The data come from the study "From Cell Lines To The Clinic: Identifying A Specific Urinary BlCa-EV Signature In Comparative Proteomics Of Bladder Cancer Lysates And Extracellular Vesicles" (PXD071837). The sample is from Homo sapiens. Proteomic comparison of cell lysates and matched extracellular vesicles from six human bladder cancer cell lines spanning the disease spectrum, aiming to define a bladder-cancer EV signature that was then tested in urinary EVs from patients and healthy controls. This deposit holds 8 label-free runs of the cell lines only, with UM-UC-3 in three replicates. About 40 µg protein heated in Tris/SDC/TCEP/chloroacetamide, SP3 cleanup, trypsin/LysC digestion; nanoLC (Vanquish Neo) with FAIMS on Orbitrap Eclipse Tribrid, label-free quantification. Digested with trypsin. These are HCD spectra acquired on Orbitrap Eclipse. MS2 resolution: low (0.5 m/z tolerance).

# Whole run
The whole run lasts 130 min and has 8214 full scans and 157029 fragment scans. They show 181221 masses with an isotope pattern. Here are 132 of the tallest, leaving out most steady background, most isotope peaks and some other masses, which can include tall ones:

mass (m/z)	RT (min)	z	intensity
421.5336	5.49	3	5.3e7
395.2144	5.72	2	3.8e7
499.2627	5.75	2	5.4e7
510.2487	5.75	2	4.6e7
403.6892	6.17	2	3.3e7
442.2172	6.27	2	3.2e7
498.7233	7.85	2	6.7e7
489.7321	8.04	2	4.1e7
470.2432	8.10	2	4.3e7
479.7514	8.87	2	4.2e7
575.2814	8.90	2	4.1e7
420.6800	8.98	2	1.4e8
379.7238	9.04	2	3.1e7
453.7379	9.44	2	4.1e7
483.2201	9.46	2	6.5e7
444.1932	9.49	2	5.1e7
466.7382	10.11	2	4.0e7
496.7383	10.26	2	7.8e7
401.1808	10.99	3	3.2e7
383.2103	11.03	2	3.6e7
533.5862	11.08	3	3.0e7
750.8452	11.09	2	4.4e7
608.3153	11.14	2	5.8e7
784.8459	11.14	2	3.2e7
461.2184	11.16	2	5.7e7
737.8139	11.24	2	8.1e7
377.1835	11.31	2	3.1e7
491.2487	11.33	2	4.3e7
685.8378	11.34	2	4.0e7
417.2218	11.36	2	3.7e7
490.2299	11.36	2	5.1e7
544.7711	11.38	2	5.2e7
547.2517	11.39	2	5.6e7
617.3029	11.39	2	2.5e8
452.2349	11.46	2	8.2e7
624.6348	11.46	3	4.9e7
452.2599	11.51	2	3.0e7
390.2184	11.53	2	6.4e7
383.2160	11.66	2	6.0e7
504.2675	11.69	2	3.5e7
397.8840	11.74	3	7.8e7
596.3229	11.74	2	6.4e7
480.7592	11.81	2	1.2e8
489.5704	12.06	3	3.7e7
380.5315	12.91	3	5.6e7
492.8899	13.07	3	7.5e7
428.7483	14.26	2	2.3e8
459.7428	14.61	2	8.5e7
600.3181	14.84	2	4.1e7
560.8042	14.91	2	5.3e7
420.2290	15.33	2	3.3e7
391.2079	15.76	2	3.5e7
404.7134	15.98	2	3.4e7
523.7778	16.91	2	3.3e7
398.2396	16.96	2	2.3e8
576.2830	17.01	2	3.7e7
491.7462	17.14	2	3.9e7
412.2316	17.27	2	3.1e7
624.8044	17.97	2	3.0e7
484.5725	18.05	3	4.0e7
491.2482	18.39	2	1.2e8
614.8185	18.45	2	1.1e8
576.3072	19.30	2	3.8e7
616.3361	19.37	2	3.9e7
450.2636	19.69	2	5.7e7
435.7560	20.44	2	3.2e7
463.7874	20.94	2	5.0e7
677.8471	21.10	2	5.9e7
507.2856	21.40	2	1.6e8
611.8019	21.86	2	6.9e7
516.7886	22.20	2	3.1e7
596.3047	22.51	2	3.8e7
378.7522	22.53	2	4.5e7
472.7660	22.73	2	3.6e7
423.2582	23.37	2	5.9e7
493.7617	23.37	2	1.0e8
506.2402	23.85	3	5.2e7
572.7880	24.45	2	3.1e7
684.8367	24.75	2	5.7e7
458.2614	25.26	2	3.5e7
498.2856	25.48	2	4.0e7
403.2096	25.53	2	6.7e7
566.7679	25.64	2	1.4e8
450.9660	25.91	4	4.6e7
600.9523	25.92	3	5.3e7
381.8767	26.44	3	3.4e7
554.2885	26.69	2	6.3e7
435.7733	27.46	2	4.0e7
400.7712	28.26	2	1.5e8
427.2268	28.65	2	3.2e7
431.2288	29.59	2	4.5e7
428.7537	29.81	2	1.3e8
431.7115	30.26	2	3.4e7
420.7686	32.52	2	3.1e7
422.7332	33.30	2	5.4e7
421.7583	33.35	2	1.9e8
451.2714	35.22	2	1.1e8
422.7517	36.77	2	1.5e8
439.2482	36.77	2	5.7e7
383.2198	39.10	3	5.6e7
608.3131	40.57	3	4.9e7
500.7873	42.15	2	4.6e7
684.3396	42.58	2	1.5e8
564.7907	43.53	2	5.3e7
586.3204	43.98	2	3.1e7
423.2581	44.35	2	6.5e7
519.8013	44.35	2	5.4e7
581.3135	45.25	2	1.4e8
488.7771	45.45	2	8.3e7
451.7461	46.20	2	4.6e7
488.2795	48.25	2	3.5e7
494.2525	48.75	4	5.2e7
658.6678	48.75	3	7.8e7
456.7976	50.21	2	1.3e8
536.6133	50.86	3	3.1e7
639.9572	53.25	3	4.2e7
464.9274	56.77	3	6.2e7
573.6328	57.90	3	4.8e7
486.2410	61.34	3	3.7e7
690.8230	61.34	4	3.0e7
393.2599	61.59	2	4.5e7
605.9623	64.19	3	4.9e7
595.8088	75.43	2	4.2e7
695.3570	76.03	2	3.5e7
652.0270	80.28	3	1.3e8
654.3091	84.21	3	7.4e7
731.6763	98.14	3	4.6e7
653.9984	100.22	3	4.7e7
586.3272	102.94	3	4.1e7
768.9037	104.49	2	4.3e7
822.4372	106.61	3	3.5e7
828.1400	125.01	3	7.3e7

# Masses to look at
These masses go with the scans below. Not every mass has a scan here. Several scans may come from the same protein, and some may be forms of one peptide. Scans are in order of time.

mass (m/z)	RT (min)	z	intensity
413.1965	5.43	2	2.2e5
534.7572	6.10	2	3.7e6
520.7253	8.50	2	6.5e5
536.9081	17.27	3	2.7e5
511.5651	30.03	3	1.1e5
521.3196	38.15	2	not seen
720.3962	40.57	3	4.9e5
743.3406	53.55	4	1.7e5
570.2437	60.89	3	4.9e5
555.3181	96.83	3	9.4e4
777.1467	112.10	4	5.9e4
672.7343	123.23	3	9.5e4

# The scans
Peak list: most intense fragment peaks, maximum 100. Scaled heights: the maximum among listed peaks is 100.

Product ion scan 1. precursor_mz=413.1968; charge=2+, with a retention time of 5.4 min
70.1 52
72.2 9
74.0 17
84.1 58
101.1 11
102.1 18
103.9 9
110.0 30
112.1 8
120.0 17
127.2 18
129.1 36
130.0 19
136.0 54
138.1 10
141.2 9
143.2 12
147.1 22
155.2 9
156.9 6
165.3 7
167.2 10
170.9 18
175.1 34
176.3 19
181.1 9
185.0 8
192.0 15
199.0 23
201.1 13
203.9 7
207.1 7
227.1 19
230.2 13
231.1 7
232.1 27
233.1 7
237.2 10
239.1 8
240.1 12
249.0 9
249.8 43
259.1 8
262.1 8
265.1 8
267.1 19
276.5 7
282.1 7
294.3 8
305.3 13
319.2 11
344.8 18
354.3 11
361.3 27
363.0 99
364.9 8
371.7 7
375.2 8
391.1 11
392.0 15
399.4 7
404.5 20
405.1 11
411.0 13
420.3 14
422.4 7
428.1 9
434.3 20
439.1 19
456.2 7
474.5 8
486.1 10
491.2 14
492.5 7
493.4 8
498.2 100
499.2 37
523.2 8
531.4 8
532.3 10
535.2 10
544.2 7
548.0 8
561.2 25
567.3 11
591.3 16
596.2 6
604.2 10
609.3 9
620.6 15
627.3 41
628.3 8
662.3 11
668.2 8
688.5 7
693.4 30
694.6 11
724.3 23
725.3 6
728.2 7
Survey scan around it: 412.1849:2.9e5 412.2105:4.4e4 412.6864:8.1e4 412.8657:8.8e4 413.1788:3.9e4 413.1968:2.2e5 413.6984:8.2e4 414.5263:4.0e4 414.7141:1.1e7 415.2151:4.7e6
Proposed peptide: TPEHEGR
Reliability: high
Source protein: Protein wntless homolog (WLS, Q5T9L3)
Assignments: 175.1 y1 +R | 232.1 y2 +G | 498.2 y4 +HE | 249.8 y4++ | 627.3 y5 +E | 724.3 y6 +P | 363.0 y6++ | 609.3 y5-H2O | 181.1 b2-H2O | 74.0 a1 | 70.1 imm(P) | 110.0 imm(H) | 499.2 y4 iso1 | 628.3 y5 iso1 | 725.3 y6 iso1

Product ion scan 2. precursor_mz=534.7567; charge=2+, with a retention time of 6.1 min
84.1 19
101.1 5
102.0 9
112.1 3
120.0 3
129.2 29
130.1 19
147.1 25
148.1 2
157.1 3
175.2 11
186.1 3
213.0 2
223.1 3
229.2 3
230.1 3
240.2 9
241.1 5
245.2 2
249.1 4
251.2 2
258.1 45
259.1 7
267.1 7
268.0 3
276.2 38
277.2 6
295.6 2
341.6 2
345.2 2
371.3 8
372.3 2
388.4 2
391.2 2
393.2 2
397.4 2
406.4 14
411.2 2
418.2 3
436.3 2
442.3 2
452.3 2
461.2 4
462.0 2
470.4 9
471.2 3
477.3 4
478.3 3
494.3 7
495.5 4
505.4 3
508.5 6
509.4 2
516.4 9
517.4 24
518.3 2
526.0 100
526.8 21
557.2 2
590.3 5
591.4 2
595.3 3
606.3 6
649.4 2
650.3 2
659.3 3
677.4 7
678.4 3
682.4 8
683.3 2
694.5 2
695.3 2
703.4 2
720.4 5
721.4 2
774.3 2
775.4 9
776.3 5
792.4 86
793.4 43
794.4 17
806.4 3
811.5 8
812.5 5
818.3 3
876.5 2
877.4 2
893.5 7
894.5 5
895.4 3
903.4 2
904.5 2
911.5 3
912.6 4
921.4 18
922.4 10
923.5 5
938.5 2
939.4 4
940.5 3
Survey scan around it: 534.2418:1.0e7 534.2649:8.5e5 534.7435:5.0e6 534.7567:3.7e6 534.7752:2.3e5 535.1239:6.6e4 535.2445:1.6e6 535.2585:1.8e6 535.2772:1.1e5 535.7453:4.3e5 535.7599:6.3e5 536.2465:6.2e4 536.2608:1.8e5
Proposed peptide: SSTSLTSEEK
Reliability: medium
Other candidates: QESTEYRR - very low
The evidence is split between these peptides.
Source protein: Synaptotagmin-4 (SYT4, Q9H2B2), if the peptide is right
Assignments for the first candidate: 175.2 b2 +SS | 129.2 y1-H2O | 157.1 b2-H2O | 258.1 b3-H2O | 904.5 b9-H2O | 147.1 a2 or y1 | 276.2 y2 or b3 | 775.4 b8-H2O or y7-H2O | 793.4 y7 or b8 | 526.0 p-H2O++

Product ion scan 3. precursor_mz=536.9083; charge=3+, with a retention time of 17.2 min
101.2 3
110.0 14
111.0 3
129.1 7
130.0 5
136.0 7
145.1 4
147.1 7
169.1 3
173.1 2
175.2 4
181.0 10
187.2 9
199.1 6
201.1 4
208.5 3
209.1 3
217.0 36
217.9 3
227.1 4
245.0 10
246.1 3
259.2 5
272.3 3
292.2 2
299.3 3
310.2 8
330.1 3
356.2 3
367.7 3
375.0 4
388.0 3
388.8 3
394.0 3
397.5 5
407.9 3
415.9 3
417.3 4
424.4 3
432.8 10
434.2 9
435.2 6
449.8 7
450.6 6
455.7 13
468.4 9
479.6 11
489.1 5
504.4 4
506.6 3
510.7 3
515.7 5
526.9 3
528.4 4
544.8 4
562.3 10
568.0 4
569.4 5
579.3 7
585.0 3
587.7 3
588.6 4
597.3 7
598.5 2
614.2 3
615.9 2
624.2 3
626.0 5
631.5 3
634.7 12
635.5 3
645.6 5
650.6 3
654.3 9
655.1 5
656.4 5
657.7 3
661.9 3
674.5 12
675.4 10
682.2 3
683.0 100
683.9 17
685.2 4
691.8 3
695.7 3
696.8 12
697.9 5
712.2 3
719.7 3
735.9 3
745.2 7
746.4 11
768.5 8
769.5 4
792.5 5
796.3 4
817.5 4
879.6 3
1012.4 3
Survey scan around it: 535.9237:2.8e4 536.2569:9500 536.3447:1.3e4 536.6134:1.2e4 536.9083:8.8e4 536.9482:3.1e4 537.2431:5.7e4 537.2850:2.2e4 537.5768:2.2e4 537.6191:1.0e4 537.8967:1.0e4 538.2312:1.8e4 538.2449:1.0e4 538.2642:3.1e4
Proposed peptide: DEPVRDENGYC[Carbamidomethyl]VR
Reliability: high
Source protein: Long-chain fatty acid transport protein 2 (SLC27A2, O14975)
Assignments: 175.2 y1 +R | 434.2 y3 +C[Carbamidomethyl]V | 654.3 y5 +GY | 768.5 y6 +N | 634.7 y10++ | 683.0 y11++ +P | 455.7 y11+++ | 245.0 b2 +DE | 227.1 b2-H2O | 217.0 a2 | 136.0 imm(Y) | 655.1 y5 iso1 | 769.5 y6 iso1

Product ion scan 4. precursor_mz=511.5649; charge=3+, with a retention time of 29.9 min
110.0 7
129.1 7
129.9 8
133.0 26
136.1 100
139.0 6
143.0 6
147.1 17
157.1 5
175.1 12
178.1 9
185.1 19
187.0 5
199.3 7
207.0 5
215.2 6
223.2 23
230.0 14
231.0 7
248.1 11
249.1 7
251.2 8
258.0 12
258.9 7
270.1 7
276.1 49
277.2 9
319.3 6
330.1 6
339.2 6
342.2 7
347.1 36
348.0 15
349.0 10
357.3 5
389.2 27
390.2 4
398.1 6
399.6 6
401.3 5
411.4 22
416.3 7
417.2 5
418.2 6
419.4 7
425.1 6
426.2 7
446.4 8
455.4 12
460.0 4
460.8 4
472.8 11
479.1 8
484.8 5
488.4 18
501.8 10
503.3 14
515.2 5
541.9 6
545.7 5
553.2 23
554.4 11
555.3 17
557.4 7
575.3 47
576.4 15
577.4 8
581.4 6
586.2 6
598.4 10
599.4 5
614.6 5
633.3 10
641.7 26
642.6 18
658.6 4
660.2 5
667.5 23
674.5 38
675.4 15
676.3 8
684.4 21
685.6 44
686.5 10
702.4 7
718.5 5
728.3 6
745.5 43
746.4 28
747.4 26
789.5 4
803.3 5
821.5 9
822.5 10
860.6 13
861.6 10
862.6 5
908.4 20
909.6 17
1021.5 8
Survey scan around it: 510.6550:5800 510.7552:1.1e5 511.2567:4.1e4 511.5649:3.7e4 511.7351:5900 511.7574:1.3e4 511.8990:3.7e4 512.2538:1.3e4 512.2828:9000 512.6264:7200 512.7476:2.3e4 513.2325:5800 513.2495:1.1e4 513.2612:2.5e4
Proposed peptide: YSSSSLSHMGAYSR
Reliability: high
Source protein: Pleckstrin homology-like domain family B member 2 (PHLDB2, Q86SQ0)
Assignments: 175.1 y1 +R | 553.2 y5 | 684.4 y6 +M | 821.5 y7 +H | 411.4 y7++ | 908.4 y8 +S | 1021.5 y9 +L | 598.4 y11++ +SS | 641.7 y12++ +S | 685.6 y13++ +S | 223.2 a2 | 110.0 imm(H) | 136.1 imm(Y)

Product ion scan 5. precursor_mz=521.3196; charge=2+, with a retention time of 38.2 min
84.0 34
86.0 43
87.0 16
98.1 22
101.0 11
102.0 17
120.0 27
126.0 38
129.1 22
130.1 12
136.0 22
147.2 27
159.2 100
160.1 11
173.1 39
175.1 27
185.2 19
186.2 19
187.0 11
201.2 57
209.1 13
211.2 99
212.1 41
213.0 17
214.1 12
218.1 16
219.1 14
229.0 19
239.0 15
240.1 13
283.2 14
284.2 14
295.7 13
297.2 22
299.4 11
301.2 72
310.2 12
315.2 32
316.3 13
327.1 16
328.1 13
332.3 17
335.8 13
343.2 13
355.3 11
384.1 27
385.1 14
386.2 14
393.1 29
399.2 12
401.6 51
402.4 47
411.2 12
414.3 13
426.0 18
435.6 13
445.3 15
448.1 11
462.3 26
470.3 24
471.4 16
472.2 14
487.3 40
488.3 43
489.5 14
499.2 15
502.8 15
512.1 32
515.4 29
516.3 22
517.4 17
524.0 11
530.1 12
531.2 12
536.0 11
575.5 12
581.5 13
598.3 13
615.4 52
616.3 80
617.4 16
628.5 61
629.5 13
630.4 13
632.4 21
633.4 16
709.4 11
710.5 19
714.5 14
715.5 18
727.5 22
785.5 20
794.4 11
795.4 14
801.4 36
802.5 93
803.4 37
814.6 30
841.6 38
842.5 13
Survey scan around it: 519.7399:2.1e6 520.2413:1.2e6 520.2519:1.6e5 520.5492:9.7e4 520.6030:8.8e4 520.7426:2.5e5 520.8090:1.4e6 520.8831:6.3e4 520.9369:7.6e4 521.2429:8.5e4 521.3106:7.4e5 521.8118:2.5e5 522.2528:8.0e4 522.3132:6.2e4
Proposed peptide: VTNVLITPGK
Reliability: high
Source protein: Proline-rich protein 11 (PRR11, Q96HE9)
Assignments: 147.2 y1 +K | 301.2 y3 +PG | 515.4 y5 +IT | 628.5 y6 +L | 727.5 y7 +V | 841.6 y8 +N | 201.2 b2 +VT | 315.2 b3 +N | 414.3 b4 +V | 283.2 y3-H2O | 710.5 y7-NH3 | 297.2 b3-H2O | 173.1 a2 | 512.1 p-H2O++ | 86.0 imm(L/I) | 629.5 y6 iso1 | 842.5 y8 iso1

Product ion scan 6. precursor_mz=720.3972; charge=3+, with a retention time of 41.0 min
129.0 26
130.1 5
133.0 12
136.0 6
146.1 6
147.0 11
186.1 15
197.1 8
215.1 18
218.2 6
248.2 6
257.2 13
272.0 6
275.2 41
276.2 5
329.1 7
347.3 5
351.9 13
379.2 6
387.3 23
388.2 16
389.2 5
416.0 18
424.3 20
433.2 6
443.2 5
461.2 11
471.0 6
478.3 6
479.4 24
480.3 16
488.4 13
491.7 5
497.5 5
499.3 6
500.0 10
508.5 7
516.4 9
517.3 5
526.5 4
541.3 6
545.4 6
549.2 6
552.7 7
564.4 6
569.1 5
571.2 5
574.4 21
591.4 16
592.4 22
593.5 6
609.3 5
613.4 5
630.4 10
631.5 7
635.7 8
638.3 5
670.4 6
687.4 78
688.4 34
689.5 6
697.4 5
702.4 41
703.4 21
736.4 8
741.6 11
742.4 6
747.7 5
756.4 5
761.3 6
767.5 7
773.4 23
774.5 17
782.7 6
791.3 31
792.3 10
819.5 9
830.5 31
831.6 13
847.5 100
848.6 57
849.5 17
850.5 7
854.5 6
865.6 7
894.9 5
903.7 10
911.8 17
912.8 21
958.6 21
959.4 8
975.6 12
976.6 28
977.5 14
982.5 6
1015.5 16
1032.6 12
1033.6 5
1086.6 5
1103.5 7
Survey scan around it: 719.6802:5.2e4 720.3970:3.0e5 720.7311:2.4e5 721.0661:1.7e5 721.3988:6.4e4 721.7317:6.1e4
Proposed peptide: IEQKTTLTASAGIAPNTMLAK
Reliability: high
Source protein: DNA polymerase kappa (POLK, Q9UBT6)
Assignments: 147.0 y1 +K | 218.2 y2 +A | 958.6 y9 | 1015.5 y10 +G | 508.5 y10++ | 1086.6 y11 +A | 499.3 b4 | 129.0 y1-H2O | 545.4 y5-H2O | 756.4 y7-H2O | 592.4 b12-H2O++ | 215.1 a2 | 959.4 y9 iso1

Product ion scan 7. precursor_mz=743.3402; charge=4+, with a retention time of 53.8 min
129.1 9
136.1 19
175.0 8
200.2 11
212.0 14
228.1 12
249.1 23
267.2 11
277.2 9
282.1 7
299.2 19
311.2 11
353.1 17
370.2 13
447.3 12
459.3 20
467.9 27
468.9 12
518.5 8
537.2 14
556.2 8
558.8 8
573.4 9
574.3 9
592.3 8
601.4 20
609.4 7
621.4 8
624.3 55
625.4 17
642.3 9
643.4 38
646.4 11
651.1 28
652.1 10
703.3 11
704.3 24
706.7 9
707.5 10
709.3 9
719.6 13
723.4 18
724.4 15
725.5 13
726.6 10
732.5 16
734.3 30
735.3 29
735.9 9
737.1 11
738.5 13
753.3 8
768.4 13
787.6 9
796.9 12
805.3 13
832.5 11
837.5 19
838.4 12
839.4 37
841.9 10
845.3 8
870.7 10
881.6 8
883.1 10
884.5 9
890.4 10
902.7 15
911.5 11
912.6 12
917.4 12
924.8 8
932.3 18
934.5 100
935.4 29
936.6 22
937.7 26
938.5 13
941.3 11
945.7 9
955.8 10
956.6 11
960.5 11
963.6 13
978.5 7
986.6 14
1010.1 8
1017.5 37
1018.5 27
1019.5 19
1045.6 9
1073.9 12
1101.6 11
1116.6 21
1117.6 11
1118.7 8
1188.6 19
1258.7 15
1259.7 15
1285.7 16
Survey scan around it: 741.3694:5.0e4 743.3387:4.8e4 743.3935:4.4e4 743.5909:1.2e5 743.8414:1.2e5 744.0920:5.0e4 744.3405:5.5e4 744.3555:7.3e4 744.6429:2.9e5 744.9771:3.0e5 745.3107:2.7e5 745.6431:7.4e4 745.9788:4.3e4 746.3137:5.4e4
Proposed peptide: EHANDQQHIQVYEN[Deamidated]GGSQPNVSSQFR
Reliability: fairly high
Source protein: Testis-expressed protein 10 (TEX10, Q9NXF1)
Assignments: 175.0 y1 +R | 624.3 y5 | 723.4 y6 +V | 837.5 y7 +N | 934.5 y8 +P | 467.9 y8++ | 267.2 b2 +EH | 960.5 b8 | 601.4 b10++ +IQ | 651.1 b11++ +V | 732.5 b12++ +Y | 796.9 b13++ +E | 883.1 b15++ +N[Deamidated]G | 911.5 b16++ +G | 249.1 b2-H2O | 805.3 b7-H2O | 845.3 b14-H2O++ | 1010.1 b18-H2O++ | 537.2 y4 or b9++ | 136.1 imm(Y) | 625.4 y5 iso1 | 838.4 y7 iso1 | 935.4 y8 iso1

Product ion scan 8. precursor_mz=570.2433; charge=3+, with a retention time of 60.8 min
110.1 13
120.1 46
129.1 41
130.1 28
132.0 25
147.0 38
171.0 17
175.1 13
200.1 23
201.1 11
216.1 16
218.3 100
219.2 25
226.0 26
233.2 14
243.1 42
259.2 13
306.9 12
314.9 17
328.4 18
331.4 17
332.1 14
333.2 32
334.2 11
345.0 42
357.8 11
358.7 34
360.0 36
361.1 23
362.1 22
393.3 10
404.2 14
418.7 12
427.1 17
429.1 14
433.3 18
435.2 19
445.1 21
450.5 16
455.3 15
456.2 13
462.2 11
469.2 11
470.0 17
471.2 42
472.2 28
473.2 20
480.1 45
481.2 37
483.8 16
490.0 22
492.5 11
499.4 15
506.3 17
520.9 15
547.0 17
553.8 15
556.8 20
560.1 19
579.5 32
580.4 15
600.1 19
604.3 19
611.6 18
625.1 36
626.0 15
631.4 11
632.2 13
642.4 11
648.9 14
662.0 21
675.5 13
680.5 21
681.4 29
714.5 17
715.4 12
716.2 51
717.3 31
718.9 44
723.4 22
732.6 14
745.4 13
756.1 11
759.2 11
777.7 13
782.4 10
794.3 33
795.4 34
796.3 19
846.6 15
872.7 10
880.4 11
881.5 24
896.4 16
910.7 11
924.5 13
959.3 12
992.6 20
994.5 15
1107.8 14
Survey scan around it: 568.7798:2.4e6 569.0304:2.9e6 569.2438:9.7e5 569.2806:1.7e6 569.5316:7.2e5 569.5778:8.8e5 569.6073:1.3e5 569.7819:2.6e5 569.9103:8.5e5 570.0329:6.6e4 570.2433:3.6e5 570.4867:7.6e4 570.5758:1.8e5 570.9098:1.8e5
Proposed peptide: EETESSEGEEAAAGGGAK
Reliability: fairly high
Source protein: Ceramide synthase 2 (CERS2, Q96G23)
Assignments: 147.0 y1 +K | 218.3 y2 +A | 675.5 y15++ | 259.2 b2 +EE | 360.0 b3 +T | 625.1 b12++ | 129.1 y1-H2O | 200.1 y2-H2O | 471.2 b4-H2O | 332.1 y4 or a3

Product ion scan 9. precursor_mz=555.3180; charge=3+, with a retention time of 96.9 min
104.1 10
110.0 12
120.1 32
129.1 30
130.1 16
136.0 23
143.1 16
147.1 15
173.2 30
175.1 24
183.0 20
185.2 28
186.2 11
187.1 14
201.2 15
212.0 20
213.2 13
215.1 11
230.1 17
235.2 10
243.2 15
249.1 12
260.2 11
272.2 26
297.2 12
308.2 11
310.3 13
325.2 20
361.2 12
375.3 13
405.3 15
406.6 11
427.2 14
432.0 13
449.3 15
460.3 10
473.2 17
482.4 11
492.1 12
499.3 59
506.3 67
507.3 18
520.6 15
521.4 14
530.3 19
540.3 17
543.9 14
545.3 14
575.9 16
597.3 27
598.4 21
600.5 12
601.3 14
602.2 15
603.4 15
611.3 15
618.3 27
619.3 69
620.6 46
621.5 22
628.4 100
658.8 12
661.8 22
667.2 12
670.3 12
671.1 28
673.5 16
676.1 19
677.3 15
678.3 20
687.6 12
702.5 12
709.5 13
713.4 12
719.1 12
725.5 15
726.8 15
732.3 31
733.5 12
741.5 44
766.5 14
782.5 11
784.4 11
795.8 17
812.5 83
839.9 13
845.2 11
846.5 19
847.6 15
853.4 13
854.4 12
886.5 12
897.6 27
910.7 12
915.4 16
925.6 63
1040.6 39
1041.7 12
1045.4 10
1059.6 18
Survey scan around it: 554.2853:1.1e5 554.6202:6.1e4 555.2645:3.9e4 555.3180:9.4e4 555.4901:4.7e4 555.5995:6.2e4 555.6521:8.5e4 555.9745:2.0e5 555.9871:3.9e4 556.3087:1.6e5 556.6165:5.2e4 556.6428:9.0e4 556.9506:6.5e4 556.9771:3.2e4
Proposed peptide: NPLVTVSDLQHVTLK
Reliability: fairly high
Source protein: Proline-rich protein 11 (PRR11, Q96HE9)
Assignments: 147.1 y1 +K | 260.2 y2 +L | 361.2 y3 +T | 460.3 y4 +V | 597.3 y5 +H | 725.5 y6 +Q | 1040.6 y9 +SDL | 620.6 y11++ +TV | 670.3 y12++ +V | 212.0 b2 +NP | 325.2 b3 +L | 297.2 a3 | 110.0 imm(H) | 1041.7 y9 iso1

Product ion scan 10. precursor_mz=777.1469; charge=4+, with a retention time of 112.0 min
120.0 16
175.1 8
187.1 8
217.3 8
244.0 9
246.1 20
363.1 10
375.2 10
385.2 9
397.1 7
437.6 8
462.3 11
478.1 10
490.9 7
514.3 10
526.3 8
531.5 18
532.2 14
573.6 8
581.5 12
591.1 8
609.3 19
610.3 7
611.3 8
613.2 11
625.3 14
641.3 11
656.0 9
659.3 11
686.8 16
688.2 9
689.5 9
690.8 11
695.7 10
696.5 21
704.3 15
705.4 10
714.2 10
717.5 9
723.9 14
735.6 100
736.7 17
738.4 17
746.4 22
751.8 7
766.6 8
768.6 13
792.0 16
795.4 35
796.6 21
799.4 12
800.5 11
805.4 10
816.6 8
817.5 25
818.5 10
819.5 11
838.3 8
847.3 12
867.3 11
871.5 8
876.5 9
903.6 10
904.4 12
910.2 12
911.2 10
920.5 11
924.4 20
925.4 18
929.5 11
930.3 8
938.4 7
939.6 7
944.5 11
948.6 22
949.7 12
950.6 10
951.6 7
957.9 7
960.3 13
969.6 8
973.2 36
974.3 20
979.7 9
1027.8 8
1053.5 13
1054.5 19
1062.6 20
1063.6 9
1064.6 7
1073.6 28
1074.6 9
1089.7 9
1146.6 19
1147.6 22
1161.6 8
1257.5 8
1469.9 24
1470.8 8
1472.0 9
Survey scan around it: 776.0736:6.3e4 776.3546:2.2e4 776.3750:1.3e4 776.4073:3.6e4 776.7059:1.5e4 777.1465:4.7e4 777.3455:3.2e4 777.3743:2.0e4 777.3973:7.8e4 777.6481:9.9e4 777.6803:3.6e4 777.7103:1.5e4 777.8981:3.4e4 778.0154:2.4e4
Proposed peptide: ENPHLIIMNVSDC[Carbamidomethyl]IPDAIEVVSKPEGTK
Reliability: high
Source protein: Oncostatin-M-specific receptor subunit beta (OSMR, Q99650)
Assignments: 531.5 y5 | 659.3 y6 +K | 746.4 y7 +S | 944.5 y9 +VV | 1469.9 y14 | 735.6 y14++ | 490.9 y14+++ | 792.0 y15++ +I | 929.5 y17++ +DC[Carbamidomethyl] | 973.2 y18++ +S | 817.5 b7 | 948.6 b8 +M | 1062.6 b9 +N | 581.5 b10++ +V | 514.3 y5-NH3 | 818.5 b7 iso1 | 949.7 b8 iso1 | 1063.6 b9 iso1 | 1470.8 y14 iso1

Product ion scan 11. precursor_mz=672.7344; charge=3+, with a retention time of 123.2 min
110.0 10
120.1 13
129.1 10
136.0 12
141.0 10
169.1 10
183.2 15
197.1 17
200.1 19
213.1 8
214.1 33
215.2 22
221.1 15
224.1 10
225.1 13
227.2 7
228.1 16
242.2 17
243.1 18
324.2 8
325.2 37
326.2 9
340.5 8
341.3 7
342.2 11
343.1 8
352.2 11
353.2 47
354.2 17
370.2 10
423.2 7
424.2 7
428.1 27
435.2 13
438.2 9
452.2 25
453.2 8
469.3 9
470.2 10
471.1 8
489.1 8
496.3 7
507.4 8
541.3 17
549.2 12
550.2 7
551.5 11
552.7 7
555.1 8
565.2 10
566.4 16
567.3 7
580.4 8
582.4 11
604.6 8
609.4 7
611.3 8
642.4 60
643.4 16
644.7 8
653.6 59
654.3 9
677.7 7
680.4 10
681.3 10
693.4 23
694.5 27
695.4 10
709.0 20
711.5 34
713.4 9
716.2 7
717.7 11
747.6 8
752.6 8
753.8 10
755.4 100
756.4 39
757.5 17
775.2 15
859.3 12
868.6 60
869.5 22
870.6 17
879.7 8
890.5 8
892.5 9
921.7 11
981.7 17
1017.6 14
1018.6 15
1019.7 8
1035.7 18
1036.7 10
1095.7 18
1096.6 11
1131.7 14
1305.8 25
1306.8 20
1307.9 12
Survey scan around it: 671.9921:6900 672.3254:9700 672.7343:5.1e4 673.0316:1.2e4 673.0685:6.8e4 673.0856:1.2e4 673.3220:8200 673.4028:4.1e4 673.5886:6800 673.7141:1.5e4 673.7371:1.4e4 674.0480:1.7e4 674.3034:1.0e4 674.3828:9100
Proposed peptide: QIQVLEPLNLLITISGHK
Reliability: high
Source protein: Nik-related protein kinase (NRK, Q7Z2Y5)
Assignments: 541.3 y5 | 642.4 y6 +T | 755.4 y7 +I | 868.6 y8 +L | 981.7 y9 +L | 1095.7 y10 +N | 1305.8 y12 +PL | 653.6 y12++ | 242.2 b2 +QI | 370.2 b3 +Q | 469.3 b4 +V | 582.4 b5 +L | 711.5 b6 +E | 921.7 b8 +PL | 1035.7 b9 +N | 324.2 y3-NH3 | 353.2 b3-NH3 | 693.4 b6-H2O | 1017.6 b9-H2O | 214.1 a2 | 110.0 imm(H) | 643.4 y6 iso1 | 756.4 y7 iso1 | 869.5 y8 iso1 | 1036.7 b9 iso1 | 1096.6 y10 iso1 | 1306.8 y12 iso1

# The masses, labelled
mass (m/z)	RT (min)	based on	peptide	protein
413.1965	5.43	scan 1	TPEHEGR	WLS
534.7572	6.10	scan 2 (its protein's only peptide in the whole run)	SSTSLTSEEK (uncertain)	SYT4, if the peptide is right (rests on one peptide)
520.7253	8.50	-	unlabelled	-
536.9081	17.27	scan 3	DEPVRDENGYC[Carbamidomethyl]VR	SLC27A2
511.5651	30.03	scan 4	YSSSSLSHMGAYSR	PHLDB2
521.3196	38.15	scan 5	VTNVLITPGK	PRR11
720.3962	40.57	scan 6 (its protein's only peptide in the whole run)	IEQKTTLTASAGIAPNTMLAK	POLK (rests on one peptide)
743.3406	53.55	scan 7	EHANDQQHIQVYEN[Deamidated]GGSQPNVSSQFR	TEX10
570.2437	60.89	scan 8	EETESSEGEEAAAGGGAK	CERS2
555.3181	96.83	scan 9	NPLVTVSDLQHVTLK	PRR11
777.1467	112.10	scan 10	ENPHLIIMNVSDC[Carbamidomethyl]IPDAIEVVSKPEGTK	OSMR
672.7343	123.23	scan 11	QIQVLEPLNLLITISGHK	NRK

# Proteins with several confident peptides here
- Scans 5 and 9: 2 peptides of Proline-rich protein 11 (PRR11, Q96HE9). These scans cover residues 257-271 and 281-290 of its 360 residues.